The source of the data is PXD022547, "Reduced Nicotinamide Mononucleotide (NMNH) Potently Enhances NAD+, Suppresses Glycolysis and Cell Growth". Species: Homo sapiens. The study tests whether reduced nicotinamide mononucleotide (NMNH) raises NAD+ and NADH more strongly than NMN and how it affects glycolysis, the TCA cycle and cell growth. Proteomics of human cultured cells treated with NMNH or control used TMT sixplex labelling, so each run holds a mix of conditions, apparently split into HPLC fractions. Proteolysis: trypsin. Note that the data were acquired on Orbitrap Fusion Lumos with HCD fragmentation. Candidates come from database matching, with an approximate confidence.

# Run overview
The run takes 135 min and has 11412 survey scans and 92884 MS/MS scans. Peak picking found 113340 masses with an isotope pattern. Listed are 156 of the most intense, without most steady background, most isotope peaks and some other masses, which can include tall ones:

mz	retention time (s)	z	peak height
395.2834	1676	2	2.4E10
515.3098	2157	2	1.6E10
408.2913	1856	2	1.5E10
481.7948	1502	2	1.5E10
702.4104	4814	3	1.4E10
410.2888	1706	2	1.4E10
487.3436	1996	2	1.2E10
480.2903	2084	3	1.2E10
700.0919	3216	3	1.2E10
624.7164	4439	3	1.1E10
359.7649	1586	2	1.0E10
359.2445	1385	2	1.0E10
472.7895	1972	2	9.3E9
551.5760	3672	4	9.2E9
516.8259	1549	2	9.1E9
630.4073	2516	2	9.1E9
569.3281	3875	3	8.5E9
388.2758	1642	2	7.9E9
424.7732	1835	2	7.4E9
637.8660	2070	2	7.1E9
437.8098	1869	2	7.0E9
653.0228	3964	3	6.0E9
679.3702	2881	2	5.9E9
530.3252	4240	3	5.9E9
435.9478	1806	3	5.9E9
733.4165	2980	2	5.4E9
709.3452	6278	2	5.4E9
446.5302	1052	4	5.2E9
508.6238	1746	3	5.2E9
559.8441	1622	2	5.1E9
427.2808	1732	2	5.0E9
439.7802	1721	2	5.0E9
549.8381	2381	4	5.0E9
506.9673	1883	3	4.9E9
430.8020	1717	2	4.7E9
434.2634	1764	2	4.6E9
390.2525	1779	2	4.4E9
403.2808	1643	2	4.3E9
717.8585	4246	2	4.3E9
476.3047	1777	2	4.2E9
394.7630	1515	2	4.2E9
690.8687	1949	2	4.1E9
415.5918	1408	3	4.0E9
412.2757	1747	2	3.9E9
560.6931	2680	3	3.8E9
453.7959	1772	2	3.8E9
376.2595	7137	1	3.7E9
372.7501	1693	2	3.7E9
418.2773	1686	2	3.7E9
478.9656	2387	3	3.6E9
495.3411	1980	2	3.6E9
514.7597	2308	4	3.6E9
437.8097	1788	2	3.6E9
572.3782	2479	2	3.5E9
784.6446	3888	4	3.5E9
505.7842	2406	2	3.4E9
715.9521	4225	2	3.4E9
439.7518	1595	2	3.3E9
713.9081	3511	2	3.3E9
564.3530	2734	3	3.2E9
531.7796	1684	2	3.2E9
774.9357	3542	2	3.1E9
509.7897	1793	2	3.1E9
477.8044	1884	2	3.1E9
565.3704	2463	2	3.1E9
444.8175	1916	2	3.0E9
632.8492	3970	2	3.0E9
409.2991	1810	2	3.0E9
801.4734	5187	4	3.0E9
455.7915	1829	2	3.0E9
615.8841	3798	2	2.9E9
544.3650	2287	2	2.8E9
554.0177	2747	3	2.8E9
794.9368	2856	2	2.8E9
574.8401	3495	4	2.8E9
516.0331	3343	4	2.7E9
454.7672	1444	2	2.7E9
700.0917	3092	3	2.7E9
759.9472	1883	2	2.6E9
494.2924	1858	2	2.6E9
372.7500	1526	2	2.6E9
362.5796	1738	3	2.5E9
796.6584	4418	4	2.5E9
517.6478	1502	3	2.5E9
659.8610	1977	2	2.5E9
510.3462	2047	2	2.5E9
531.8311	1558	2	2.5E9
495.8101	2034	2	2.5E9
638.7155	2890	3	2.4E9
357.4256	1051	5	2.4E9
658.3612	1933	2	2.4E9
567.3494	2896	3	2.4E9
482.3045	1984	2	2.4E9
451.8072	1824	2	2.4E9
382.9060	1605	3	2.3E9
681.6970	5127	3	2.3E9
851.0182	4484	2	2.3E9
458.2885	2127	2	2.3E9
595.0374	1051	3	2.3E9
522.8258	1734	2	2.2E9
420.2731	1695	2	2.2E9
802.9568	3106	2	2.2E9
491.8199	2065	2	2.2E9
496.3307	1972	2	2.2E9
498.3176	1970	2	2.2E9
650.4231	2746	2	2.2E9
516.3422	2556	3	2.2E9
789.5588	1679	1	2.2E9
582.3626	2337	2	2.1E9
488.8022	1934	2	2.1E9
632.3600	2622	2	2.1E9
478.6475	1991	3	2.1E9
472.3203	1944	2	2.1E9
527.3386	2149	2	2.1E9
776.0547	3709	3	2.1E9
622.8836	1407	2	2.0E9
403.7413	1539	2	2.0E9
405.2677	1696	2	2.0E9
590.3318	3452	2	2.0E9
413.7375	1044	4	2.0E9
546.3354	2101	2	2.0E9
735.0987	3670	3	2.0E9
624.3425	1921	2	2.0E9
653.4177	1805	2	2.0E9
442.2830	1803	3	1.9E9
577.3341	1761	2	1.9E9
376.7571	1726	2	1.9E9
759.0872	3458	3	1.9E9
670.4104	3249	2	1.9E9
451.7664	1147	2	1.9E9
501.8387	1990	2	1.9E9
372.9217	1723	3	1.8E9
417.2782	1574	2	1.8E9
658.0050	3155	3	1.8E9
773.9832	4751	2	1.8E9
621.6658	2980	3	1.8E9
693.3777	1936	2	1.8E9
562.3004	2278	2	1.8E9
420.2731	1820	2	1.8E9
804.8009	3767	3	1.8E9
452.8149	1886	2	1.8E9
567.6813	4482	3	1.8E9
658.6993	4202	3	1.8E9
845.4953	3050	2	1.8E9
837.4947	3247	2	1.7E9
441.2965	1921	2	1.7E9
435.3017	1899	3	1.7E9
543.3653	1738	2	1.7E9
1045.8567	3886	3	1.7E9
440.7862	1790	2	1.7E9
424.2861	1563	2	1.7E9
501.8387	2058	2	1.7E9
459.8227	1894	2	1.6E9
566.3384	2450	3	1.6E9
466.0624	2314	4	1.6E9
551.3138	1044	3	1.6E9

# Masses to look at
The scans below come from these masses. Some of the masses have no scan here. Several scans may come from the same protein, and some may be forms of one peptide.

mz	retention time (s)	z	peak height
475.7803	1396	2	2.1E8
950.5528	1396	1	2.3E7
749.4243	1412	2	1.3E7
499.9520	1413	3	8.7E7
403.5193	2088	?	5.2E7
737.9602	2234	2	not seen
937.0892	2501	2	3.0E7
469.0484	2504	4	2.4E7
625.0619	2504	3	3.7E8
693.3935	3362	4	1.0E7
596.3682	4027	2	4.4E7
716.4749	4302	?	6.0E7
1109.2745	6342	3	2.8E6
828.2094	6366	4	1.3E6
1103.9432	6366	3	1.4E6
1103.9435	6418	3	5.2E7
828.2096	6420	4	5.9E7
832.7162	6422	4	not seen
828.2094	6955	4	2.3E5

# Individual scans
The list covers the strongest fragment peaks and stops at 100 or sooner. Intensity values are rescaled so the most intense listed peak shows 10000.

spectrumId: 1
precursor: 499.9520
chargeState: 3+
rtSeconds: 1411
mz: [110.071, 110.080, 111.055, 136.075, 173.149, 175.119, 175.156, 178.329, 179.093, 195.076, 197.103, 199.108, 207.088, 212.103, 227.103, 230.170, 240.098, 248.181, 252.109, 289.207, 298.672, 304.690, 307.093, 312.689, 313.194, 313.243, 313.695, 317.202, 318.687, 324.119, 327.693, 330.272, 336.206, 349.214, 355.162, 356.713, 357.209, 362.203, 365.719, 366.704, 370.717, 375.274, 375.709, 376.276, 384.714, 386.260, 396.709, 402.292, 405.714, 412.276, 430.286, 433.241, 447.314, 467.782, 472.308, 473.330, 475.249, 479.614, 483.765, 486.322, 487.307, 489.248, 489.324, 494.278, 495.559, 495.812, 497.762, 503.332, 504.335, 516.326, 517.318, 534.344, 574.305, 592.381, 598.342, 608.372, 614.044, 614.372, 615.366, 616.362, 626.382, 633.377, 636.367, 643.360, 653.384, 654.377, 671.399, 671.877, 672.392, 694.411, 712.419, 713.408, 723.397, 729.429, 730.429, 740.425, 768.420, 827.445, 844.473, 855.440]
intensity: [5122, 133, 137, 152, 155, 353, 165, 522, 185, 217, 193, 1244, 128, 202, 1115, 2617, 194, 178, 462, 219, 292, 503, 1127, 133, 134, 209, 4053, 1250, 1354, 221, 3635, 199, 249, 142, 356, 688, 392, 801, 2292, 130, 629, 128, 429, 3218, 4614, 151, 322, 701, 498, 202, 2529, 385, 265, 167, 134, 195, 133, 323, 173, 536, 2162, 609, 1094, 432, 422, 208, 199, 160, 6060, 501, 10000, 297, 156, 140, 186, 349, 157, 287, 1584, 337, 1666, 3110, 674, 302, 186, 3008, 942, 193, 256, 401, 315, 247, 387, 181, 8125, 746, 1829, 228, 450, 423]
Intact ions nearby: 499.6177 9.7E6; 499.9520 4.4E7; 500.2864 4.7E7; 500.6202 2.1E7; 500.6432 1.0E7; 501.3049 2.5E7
Peak annotations: [(376.276, "y1"), (504.335, "y2"), (633.377, "y3"), (730.429, "y4"), (365.719, "y4²⁺"), (844.473, "y5"), (317.202, "b1"), (430.286, "b2"), (517.318, "b3"), (654.377, "b4"), (327.693, "b4²⁺"), (768.420, "b5"), (384.714, "b5²⁺"), (433.241, "b6²⁺"), (497.762, "b7²⁺"), (486.322, "y2-H2O"), (487.307, "y2-NH3"), (615.366, "y3-H2O"), (712.419, "y4-H2O"), (713.408, "y4-NH3"), (356.713, "y4-H2O²⁺"), (357.209, "y4-NH3²⁺"), (827.445, "y5-NH3"), (412.276, "b2-H2O"), (636.367, "b4-H2O"), (318.687, "b4-H2O²⁺"), (375.709, "b5-H2O²⁺"), (489.248, "b7-NH3²⁺"), (289.207, "a1"), (402.292, "a2"), (489.324, "a3"), (626.382, "a4"), (740.425, "a5"), (494.278, "p-NH3³⁺"), (199.108, "internal-PE-CO"), (212.103, "internal-NP"), (227.103, "internal-PE"), (252.109, "internal-HN"), (355.162, "internal-PEQ"), (110.071, "imm. H"), (230.170, "intact tag")]
Ranked matches:
1. [TMT6plex]-SLSHNPEQK[TMT6plex] (99%)

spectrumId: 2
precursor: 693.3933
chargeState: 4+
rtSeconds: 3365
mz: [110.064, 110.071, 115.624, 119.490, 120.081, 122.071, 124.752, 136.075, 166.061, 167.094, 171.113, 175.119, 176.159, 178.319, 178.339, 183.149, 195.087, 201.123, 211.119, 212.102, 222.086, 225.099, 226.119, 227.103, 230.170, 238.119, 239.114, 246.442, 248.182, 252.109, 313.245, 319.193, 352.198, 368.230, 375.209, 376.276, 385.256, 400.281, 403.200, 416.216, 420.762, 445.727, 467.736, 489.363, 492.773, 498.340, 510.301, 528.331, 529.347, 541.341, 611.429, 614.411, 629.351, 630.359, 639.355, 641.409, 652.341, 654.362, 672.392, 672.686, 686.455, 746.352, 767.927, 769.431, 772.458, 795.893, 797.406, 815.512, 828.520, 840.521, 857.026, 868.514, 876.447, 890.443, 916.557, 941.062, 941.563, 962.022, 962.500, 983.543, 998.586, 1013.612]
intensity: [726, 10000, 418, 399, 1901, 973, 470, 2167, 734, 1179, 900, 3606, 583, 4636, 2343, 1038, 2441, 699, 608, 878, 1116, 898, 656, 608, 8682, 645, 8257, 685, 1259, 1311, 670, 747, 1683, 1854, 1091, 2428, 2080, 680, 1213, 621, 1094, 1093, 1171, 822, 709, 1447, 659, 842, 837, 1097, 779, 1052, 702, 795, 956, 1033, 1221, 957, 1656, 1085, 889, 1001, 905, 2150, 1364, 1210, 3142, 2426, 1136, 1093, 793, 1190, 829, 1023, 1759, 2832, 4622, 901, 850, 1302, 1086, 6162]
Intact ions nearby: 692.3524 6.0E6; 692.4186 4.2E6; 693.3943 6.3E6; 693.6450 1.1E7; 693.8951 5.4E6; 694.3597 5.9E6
Peak annotations: [(175.119, "y1"), (385.256, "y3"), (498.340, "y4"), (611.429, "y5"), (815.512, "y7"), (916.557, "y8"), (1013.612, "y9"), (941.062, "y15²⁺"), (239.114, "b2"), (352.198, "b3"), (890.443, "b8"), (445.727, "b8²⁺"), (368.230, "y3-NH3"), (211.119, "a2"), (403.200, "internal-PTGF"), (672.392, "internal-EQK[TMT6plex]G"), (868.514, "internal-PEQK[TMT6plex]GV"), (110.071, "imm. H"), (120.081, "imm. F"), (230.170, "intact tag"), (941.563, "y15²⁺ isotope")]
Ranked matches:
1. THLSLSHNPEQK[TMT6plex]GVPTGFILPIR (99%)

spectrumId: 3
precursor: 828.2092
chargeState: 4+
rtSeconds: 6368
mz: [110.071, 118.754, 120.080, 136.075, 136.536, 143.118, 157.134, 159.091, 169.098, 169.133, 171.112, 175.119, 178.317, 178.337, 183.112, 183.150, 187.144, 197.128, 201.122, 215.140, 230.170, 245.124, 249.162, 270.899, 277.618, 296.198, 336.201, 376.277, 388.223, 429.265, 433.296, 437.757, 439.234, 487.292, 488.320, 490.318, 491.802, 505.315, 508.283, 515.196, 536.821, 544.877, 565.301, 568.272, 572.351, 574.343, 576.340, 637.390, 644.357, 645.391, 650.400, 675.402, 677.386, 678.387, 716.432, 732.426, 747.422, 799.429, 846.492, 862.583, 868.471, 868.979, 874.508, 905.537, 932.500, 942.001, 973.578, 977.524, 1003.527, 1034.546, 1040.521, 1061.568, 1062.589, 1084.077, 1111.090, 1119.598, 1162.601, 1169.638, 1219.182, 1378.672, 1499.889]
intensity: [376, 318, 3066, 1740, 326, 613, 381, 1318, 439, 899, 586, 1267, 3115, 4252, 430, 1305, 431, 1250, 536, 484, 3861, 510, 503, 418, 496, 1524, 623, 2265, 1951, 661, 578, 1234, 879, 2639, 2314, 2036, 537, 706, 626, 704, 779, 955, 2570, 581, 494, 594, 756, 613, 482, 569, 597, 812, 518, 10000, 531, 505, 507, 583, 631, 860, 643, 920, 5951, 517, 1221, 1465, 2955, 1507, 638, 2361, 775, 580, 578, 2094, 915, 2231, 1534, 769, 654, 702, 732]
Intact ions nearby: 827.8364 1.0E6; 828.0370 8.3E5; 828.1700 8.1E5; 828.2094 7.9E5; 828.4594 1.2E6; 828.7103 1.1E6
Peak annotations: [(175.119, "y1"), (488.320, "y4"), (716.432, "y6"), (932.500, "y8"), (1162.601, "y10"), (1378.672, "y12"), (868.471, "y13²⁺"), (942.001, "y14²⁺"), (977.524, "y15²⁺"), (1034.546, "y16²⁺"), (1084.077, "y17²⁺"), (1119.598, "y18²⁺"), (508.283, "b2"), (565.301, "b3"), (678.387, "b4"), (874.508, "b6"), (973.578, "b7"), (245.124, "y2-NH3"), (1111.090, "y18-NH3²⁺"), (143.118, "internal-GI-CO"), (169.133, "internal-PV-CO"), (171.112, "internal-GI"), (183.112, "internal-IS-H2O"), (197.128, "internal-PV"), (201.122, "internal-IS"), (296.198, "internal-PVV"), (574.343, "internal-K[TMT6plex]TD"), (120.080, "imm. F"), (230.170, "intact tag"), (868.979, "y13²⁺ isotope")]
Ranked matches:
1. [TMT6plex]-MFGIPVVVAVNAFK[TMT6plex]TDTESELDLISR (99%)

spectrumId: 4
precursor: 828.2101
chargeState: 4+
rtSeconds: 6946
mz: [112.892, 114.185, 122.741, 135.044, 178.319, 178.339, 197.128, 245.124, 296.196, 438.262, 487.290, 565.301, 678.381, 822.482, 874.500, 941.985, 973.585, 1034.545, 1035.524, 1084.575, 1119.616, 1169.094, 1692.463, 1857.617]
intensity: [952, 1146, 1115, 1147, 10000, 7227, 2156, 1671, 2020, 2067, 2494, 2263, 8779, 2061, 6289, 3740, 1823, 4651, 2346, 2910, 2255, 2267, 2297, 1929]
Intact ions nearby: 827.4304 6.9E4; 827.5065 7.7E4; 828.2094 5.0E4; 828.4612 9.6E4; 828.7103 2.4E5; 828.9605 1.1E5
Same precursor as scan 3, but 10 min later. Shared peaks include scan 3's b3, b4, b6, b7, y14²⁺, y16²⁺ and y18²⁺.
Peak annotations: [(941.985, "y14²⁺"), (1034.545, "y16²⁺"), (1119.616, "y18²⁺"), (565.301, "b3"), (678.381, "b4"), (874.500, "b6"), (973.585, "b7"), (245.124, "y2-NH3"), (197.128, "internal-PV"), (296.196, "internal-PVV")]
Ranked matches:
1. [TMT6plex]-MFGIPVVVAVNAFK[TMT6plex]TDTESELDLISR (90%)

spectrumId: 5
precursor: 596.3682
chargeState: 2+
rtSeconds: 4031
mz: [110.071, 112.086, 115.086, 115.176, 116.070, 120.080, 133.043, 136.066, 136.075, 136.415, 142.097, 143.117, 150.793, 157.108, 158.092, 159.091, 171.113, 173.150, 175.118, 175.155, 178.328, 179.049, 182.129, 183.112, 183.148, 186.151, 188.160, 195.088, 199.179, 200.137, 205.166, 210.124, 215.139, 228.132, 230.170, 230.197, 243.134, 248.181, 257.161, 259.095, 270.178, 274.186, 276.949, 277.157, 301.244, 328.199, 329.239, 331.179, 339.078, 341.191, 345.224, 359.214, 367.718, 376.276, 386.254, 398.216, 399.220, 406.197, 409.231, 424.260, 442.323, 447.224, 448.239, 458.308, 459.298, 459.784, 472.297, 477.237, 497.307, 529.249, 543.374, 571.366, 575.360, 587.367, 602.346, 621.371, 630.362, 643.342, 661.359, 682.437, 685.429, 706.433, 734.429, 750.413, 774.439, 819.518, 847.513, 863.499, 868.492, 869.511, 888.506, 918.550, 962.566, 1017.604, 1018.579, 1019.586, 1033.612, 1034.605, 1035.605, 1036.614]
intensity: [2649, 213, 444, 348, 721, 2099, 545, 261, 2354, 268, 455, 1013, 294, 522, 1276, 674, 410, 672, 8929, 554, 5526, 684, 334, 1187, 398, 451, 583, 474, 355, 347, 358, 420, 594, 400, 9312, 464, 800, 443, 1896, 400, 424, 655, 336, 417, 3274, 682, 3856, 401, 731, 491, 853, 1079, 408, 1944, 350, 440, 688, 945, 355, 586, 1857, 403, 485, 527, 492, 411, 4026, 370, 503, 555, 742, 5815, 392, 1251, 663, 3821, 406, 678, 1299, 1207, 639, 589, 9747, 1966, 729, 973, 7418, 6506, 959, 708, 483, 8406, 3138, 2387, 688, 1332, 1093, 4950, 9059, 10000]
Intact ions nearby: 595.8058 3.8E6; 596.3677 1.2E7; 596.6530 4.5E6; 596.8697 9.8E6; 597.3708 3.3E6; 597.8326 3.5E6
Peak annotations: [(175.118, "y1"), (274.186, "y2"), (345.224, "y3"), (458.308, "y4"), (621.371, "y5"), (750.413, "y6"), (863.499, "y7"), (329.239, "b1"), (442.323, "b2"), (571.366, "b3"), (734.429, "b4"), (847.513, "b5"), (918.550, "b6"), (157.108, "y1-H2O"), (158.092, "y1-NH3"), (257.161, "y2-NH3"), (328.199, "y3-NH3"), (301.244, "a1"), (543.374, "a3"), (706.433, "a4"), (819.518, "a5"), (587.367, "p-H2O²⁺"), (143.117, "internal-AV-CO"), (171.113, "internal-AV"), (215.139, "internal-LE-CO"), (243.134, "internal-LE"), (277.157, "internal-YL"), (406.197, "internal-LEY"), (477.237, "internal-EYLA"), (112.086, "imm. R-NH3"), (136.075, "imm. Y"), (230.170, "intact tag")]
Ranked matches:
1. [TMT6plex]-VLEYLAVR (99%)

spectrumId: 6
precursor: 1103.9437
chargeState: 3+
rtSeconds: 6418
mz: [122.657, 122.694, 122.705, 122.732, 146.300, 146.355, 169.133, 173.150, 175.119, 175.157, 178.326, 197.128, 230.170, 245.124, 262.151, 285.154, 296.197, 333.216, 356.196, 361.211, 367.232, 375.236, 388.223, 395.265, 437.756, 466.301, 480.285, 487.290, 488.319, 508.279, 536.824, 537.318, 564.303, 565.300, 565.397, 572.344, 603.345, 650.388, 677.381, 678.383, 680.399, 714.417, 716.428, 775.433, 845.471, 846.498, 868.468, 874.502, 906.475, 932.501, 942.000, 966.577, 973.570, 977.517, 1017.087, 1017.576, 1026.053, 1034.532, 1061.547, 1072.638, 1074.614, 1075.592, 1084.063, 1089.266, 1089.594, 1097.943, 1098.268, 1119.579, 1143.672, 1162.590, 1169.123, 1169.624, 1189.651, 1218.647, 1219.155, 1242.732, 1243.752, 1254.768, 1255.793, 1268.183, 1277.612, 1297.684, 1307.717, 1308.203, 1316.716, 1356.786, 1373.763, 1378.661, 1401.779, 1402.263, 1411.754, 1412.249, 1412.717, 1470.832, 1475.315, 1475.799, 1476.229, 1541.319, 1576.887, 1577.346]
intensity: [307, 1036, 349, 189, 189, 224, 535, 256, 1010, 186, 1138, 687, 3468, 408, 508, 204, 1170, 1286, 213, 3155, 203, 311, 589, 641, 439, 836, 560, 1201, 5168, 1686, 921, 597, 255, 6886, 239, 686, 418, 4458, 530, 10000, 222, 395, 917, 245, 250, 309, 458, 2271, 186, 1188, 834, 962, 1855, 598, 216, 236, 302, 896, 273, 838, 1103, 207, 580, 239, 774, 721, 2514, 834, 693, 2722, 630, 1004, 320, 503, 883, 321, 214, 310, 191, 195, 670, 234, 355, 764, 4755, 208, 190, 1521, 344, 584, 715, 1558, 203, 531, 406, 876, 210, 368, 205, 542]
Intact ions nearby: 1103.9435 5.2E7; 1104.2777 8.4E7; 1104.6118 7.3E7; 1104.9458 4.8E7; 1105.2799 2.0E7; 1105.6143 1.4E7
Same neutral mass as scan 3, in a different charge state. Recurring here: that scan's y10, y12, y13²⁺, y14²⁺, y15²⁺, y16²⁺, y17²⁺ and y18²⁺.
Peak annotations: [(175.119, "y1"), (262.151, "y2"), (375.236, "y3"), (488.319, "y4"), (603.345, "y5"), (716.428, "y6"), (845.471, "y7"), (932.501, "y8"), (1061.547, "y9"), (1162.590, "y10"), (1277.612, "y11"), (1378.661, "y12"), (868.468, "y13²⁺"), (942.000, "y14²⁺"), (977.517, "y15²⁺"), (1034.532, "y16²⁺"), (1084.063, "y17²⁺"), (1119.579, "y18²⁺"), (1169.123, "y19²⁺"), (1218.647, "y20²⁺"), (1268.183, "y21²⁺"), (1316.716, "y22²⁺"), (1401.779, "y24²⁺"), (1475.315, "y25²⁺"), (361.211, "b1"), (508.279, "b2"), (565.300, "b3"), (678.383, "b4"), (775.433, "b5"), (874.502, "b6"), (973.570, "b7"), (1072.638, "b8"), (1143.672, "b9"), (1242.732, "b10"), (1356.786, "b11"), (966.577, "b14²⁺"), (1017.087, "b15²⁺"), (1074.614, "b16²⁺"), (1189.651, "b18²⁺"), (1297.684, "b20²⁺"), (1411.754, "b22²⁺"), (245.124, "y2-NH3"), (1307.717, "y22-H2O²⁺"), (1308.203, "y22-NH3²⁺"), (333.216, "a1"), (480.285, "a2"), (650.388, "a4"), (1097.943, "p-H2O³⁺"), (1098.268, "p-NH3³⁺"), (169.133, "internal-PV-CO"), (197.128, "internal-PV"), (285.154, "internal-AVN"), (296.197, "internal-PVV"), (367.232, "internal-GIPV"), (395.265, "internal-PVVV"), (466.301, "internal-PVVVA"), (230.170, "intact tag"), (1169.624, "y19²⁺ isotope"), (1219.155, "y20²⁺ isotope"), (1412.249, "b22²⁺ isotope")]
Ranked matches:
1. [TMT6plex]-MFGIPVVVAVNAFK[TMT6plex]TDTESELDLISR (99%)

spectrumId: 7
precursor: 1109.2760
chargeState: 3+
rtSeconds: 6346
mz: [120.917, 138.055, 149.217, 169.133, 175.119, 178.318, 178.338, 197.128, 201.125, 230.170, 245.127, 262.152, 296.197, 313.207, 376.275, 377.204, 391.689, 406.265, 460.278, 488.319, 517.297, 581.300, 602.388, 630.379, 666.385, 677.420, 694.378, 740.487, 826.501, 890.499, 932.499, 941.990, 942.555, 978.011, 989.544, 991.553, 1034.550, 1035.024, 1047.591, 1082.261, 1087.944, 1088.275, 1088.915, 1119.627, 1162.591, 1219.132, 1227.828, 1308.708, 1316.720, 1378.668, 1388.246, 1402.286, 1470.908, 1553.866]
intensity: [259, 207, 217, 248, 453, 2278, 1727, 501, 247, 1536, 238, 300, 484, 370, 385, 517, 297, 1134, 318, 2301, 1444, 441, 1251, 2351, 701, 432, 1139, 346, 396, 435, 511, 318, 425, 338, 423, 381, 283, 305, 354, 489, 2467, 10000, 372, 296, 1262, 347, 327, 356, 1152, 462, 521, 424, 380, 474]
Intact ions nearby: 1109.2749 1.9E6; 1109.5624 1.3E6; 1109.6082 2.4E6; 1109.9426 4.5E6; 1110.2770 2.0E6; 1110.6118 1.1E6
Compared with scan 4, the neutral mass is about 15.99 Da heavier. The peaks in common include that scan's y14²⁺ and y16²⁺. Shifted by that mass: scan 4's b3 to 581.300, b4 to 694.378, b6 to 890.499.
Peak annotations: [(175.119, "y1"), (262.152, "y2"), (488.319, "y4"), (932.499, "y8"), (1162.591, "y10"), (1378.668, "y12"), (941.990, "y14²⁺"), (1034.550, "y16²⁺"), (1316.720, "y22²⁺"), (377.204, "b1"), (581.300, "b3"), (694.378, "b4"), (890.499, "b6"), (245.127, "y2-NH3"), (460.278, "b2-CH4SO"), (517.297, "b3-CH4SO"), (630.379, "b4-CH4SO"), (826.501, "b6-CH4SO"), (666.385, "a4"), (1087.944, "p-CH4SO³⁺"), (296.197, "internal-PVV"), (677.420, "internal-AFK[TMT6plex]T"), (230.170, "intact tag")]
Ranked matches:
1. [TMT6plex]-M[Oxidation]FGIPVVVAVNAFK[TMT6plex]TDTESELDLISR (90%)

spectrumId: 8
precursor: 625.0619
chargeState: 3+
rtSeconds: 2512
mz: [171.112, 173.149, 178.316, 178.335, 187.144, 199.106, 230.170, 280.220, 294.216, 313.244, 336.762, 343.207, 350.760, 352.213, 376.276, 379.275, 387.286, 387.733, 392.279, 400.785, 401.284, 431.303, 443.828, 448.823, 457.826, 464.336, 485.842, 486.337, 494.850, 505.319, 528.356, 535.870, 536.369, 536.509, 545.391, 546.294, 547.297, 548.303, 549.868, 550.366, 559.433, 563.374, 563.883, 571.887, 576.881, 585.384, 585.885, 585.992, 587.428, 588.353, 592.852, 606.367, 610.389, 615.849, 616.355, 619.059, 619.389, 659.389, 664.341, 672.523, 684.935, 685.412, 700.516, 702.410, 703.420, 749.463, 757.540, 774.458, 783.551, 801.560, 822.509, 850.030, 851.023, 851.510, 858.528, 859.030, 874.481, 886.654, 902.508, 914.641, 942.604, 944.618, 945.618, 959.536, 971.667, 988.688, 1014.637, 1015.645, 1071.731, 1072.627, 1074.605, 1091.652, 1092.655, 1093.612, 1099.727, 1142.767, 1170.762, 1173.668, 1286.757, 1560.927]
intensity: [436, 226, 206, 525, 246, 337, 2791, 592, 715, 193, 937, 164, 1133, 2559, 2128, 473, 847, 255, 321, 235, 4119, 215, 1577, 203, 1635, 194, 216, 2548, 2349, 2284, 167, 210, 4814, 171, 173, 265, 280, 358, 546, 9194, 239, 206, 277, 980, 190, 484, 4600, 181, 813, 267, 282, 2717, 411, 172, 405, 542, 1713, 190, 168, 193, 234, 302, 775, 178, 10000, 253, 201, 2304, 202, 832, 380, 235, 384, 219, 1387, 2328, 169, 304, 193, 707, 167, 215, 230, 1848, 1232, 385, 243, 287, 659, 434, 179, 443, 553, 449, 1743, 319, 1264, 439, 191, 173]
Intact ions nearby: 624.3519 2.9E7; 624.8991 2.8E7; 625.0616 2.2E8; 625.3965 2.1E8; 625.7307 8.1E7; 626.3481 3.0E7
Peak annotations: [(376.276, "y1"), (505.319, "y2"), (606.367, "y3"), (703.420, "y4"), (352.213, "y4²⁺"), (774.458, "y5"), (387.733, "y5²⁺"), (902.508, "y6"), (959.536, "y7"), (1072.627, "y8"), (1173.668, "y9"), (1286.757, "y10"), (587.428, "b1"), (294.216, "b1²⁺"), (700.516, "b2"), (350.760, "b2²⁺"), (801.560, "b3"), (401.284, "b3²⁺"), (914.641, "b4"), (457.826, "b4²⁺"), (971.667, "b5"), (486.337, "b5²⁺"), (1099.727, "b6"), (550.366, "b6²⁺"), (1170.762, "b7"), (585.885, "b7²⁺"), (684.935, "b9²⁺"), (749.463, "b10²⁺"), (588.353, "y3-H2O"), (685.412, "y4-H2O"), (343.207, "y4-H2O²⁺"), (783.551, "b3-H2O"), (392.279, "b3-H2O²⁺"), (448.823, "b4-H2O²⁺"), (576.881, "b7-H2O²⁺"), (559.433, "a1"), (672.523, "a2"), (886.654, "a4"), (1071.731, "a6"), (1142.767, "a7"), (619.059, "p-H2O³⁺"), (619.389, "p-NH3³⁺"), (171.112, "internal-IG"), (199.106, "internal-PT"), (230.170, "intact tag")]
Ranked matches:
1. [TMT6plex]-K[TMT6plex]ITIGQAPTEK[TMT6plex] (99%)

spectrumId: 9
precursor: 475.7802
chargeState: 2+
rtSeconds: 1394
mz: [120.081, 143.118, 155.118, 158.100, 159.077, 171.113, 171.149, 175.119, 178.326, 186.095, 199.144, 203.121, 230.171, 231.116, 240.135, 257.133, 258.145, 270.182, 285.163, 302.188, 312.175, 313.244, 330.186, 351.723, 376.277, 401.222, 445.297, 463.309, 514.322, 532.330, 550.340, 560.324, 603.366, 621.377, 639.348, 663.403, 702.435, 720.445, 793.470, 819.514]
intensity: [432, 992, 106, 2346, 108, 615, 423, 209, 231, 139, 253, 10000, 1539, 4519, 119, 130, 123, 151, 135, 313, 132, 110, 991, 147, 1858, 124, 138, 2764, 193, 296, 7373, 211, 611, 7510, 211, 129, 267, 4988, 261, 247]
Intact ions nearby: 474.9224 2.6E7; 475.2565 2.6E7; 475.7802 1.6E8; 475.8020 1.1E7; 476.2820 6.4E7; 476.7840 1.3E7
Peak annotations: [(376.277, "y1"), (463.309, "y2"), (550.340, "y3"), (621.377, "y4"), (720.445, "y5"), (819.514, "y6"), (231.116, "b2"), (330.186, "b3"), (401.222, "b4"), (445.297, "y2-H2O"), (532.330, "y3-H2O"), (603.366, "y4-H2O"), (702.435, "y5-H2O"), (351.723, "y5-H2O²⁺"), (312.175, "b3-H2O"), (203.121, "a2"), (302.188, "a3"), (143.118, "internal-VA-CO"), (159.077, "internal-AS"), (171.113, "internal-VA"), (171.149, "internal-VV-CO"), (199.144, "internal-VV"), (240.135, "internal-VAS-H2O"), (258.145, "internal-VAS"), (270.182, "internal-VVA"), (230.171, "intact tag")]
Ranked matches:
1. MVVASSK[TMT6plex] (99%)

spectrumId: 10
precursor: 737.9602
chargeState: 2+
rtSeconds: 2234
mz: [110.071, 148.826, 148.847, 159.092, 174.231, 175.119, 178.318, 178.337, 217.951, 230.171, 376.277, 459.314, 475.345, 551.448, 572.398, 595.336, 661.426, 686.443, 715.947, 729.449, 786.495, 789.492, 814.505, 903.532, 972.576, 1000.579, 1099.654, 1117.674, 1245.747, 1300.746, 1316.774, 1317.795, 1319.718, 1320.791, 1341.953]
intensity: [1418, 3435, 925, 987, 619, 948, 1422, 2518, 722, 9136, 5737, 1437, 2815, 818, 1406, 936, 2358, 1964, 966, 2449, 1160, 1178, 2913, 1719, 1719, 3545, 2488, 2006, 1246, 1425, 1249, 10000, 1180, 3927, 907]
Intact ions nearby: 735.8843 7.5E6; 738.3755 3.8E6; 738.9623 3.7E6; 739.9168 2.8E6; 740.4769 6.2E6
Peak annotations: [(376.277, "y1"), (475.345, "y2"), (661.426, "y3"), (789.492, "y4"), (903.532, "y5"), (1117.674, "y7"), (459.314, "b2"), (572.398, "b3"), (686.443, "b4"), (814.505, "b5"), (1000.579, "b6"), (1099.654, "b7"), (729.449, "p-NH3²⁺"), (159.092, "imm. W"), (230.171, "intact tag")]
Ranked matches:
1. K[TMT6plex]TINQWVK[TMT6plex] (85%)
2. [TMT6plex]-KTINQWVK[TMT6plex] (10%)
Positional isomers that this scan does not fully resolve.

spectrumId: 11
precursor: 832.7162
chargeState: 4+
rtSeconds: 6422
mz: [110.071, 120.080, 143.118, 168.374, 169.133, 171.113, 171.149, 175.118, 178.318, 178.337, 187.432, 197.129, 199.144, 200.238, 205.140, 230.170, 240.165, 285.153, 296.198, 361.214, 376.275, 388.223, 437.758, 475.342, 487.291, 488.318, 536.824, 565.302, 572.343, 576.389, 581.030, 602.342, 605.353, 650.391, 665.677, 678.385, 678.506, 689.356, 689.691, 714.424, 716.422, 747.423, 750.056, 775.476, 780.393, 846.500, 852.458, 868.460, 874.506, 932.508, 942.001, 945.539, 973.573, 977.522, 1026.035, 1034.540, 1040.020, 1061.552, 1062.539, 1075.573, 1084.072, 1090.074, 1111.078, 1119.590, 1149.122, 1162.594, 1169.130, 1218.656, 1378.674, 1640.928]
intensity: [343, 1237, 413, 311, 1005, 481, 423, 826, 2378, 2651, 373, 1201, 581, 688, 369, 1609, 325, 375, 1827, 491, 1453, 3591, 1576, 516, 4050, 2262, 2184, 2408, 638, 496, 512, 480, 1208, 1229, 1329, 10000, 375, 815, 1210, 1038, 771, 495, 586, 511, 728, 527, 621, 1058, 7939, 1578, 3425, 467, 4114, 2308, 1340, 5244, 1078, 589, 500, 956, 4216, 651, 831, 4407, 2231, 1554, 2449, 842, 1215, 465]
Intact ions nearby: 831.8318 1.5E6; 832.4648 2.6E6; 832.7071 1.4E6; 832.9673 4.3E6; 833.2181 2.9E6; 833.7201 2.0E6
Peak annotations: [(175.118, "y1"), (488.318, "y4"), (716.422, "y6"), (932.508, "y8"), (1061.552, "y9"), (1162.594, "y10"), (1378.674, "y12"), (868.460, "y13²⁺"), (942.001, "y14²⁺"), (977.522, "y15²⁺"), (1034.540, "y16²⁺"), (1084.072, "y17²⁺"), (1119.590, "y18²⁺"), (1169.130, "y19²⁺"), (1218.656, "y20²⁺"), (361.214, "b1"), (565.302, "b3"), (678.385, "b4"), (1026.035, "y16-NH3²⁺"), (1075.573, "y17-NH3²⁺"), (1111.078, "y18-NH3²⁺"), (650.391, "a4"), (143.118, "internal-GI-CO"), (171.113, "internal-GI"), (171.149, "internal-VV-CO"), (199.144, "internal-VV"), (120.080, "imm. F"), (230.170, "intact tag")]
Ranked matches:
1. [TMT6plex]-MFGIP[Oxidation]VVVAVNAFK[TMT6plex]TDTESELDLISR at M+2 (90%)

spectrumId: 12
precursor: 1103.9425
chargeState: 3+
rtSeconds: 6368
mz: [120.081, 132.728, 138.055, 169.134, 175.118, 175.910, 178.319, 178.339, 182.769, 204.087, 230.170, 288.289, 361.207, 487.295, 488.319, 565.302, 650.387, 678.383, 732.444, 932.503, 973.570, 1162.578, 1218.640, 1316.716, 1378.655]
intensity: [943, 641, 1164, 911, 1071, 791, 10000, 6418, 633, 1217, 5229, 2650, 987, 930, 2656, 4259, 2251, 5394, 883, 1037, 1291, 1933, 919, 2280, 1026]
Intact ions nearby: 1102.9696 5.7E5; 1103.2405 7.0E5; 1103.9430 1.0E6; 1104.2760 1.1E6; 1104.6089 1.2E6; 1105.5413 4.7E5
Same neutral mass as scan 3, at another charge and at about the same time. The peaks in common include scan 3's b3, b4, b7, y1, y4, y8, y10 and y12.
Peak annotations: [(175.118, "y1"), (488.319, "y4"), (932.503, "y8"), (1162.578, "y10"), (1378.655, "y12"), (1218.640, "y20²⁺"), (1316.716, "y22²⁺"), (361.207, "b1"), (565.302, "b3"), (678.383, "b4"), (973.570, "b7"), (650.387, "a4"), (120.081, "imm. F"), (230.170, "intact tag")]
Ranked matches:
1. [TMT6plex]-MFGIPVVVAVNAFK[TMT6plex]TDTESELDLISR (90%)

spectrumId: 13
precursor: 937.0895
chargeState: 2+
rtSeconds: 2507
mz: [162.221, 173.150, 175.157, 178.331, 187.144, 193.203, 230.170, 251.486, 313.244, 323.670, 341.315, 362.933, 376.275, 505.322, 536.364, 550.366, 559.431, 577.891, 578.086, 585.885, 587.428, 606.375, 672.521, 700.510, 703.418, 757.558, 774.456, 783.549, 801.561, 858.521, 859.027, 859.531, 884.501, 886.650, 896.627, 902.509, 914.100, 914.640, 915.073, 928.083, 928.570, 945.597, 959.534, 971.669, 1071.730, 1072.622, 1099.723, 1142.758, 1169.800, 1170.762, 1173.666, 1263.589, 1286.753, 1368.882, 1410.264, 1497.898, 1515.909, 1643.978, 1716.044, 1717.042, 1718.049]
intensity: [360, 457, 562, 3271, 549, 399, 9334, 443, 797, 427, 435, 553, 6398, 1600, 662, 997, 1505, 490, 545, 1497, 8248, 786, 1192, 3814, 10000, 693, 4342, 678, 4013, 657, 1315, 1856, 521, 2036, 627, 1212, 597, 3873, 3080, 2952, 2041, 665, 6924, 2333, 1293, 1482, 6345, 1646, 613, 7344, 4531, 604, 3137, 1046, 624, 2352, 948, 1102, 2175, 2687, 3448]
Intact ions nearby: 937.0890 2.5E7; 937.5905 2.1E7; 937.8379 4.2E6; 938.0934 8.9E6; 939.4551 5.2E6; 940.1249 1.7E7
Same neutral mass as scan 8, at another charge and at about the same time. The peaks in common include that scan's y2, y4, y5, y6, y7, y8, y9 and y10.
Peak annotations: [(376.275, "y1"), (505.322, "y2"), (703.418, "y4"), (774.456, "y5"), (902.509, "y6"), (959.534, "y7"), (1072.622, "y8"), (1173.666, "y9"), (1286.753, "y10"), (587.428, "b1"), (700.510, "b2"), (801.561, "b3"), (914.640, "b4"), (971.669, "b5"), (1099.723, "b6"), (550.366, "b6²⁺"), (1170.762, "b7"), (585.885, "b7²⁺"), (1497.898, "b10"), (884.501, "y6-H2O"), (783.549, "b3-H2O"), (896.627, "b4-H2O"), (559.431, "a1"), (672.521, "a2"), (886.650, "a4"), (1071.730, "a6"), (928.083, "p-H2O²⁺"), (928.570, "p-NH3²⁺"), (230.170, "intact tag")]
Ranked matches:
1. [TMT6plex]-K[TMT6plex]ITIGQAPTEK[TMT6plex] (99%)

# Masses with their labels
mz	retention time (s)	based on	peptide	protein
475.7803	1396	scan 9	MVVASSK[TMT6plex]	MTHFD1
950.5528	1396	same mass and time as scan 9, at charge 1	MVVASSK[TMT6plex]	MTHFD1
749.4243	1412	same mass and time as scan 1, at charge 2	[TMT6plex]-SLSHNPEQK[TMT6plex]	MTHFD1
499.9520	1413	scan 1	[TMT6plex]-SLSHNPEQK[TMT6plex]	MTHFD1
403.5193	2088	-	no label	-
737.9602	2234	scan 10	K[TMT6plex]TINQWVK[TMT6plex] (site uncertain)	SERPINB1
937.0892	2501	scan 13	[TMT6plex]-K[TMT6plex]ITIGQAPTEK[TMT6plex]	MTHFD1
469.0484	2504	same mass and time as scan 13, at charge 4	[TMT6plex]-K[TMT6plex]ITIGQAPTEK[TMT6plex]	MTHFD1
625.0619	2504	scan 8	[TMT6plex]-K[TMT6plex]ITIGQAPTEK[TMT6plex]	MTHFD1
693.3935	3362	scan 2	THLSLSHNPEQK[TMT6plex]GVPTGFILPIR	MTHFD1
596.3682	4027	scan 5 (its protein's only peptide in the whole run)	[TMT6plex]-VLEYLAVR	LONP2 (rests on one peptide)
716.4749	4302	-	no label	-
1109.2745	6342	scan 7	[TMT6plex]-M[Oxidation]FGIPVVVAVNAFK[TMT6plex]TDTESELDLISR	MTHFD1
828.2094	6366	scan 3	[TMT6plex]-MFGIPVVVAVNAFK[TMT6plex]TDTESELDLISR	MTHFD1
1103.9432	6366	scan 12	[TMT6plex]-MFGIPVVVAVNAFK[TMT6plex]TDTESELDLISR	MTHFD1
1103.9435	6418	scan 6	[TMT6plex]-MFGIPVVVAVNAFK[TMT6plex]TDTESELDLISR	MTHFD1
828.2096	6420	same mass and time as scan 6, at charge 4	[TMT6plex]-MFGIPVVVAVNAFK[TMT6plex]TDTESELDLISR	MTHFD1
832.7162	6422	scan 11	[TMT6plex]-MFGIP[Oxidation]VVVAVNAFK[TMT6plex]TDTESELDLISR at M+2	MTHFD1
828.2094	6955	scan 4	[TMT6plex]-MFGIPVVVAVNAFK[TMT6plex]TDTESELDLISR	MTHFD1

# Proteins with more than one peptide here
- Scans 1, 2, 3, 4, 6, 7, 8, 9, 11, 12 and 13: 5 peptides of C-1-tetrahydrofolate synthase, cytoplasmic (MTHFD1, P11586). These scans cover residues 543-553, 589-595, 747-772 and 867-889 of its 935 residues.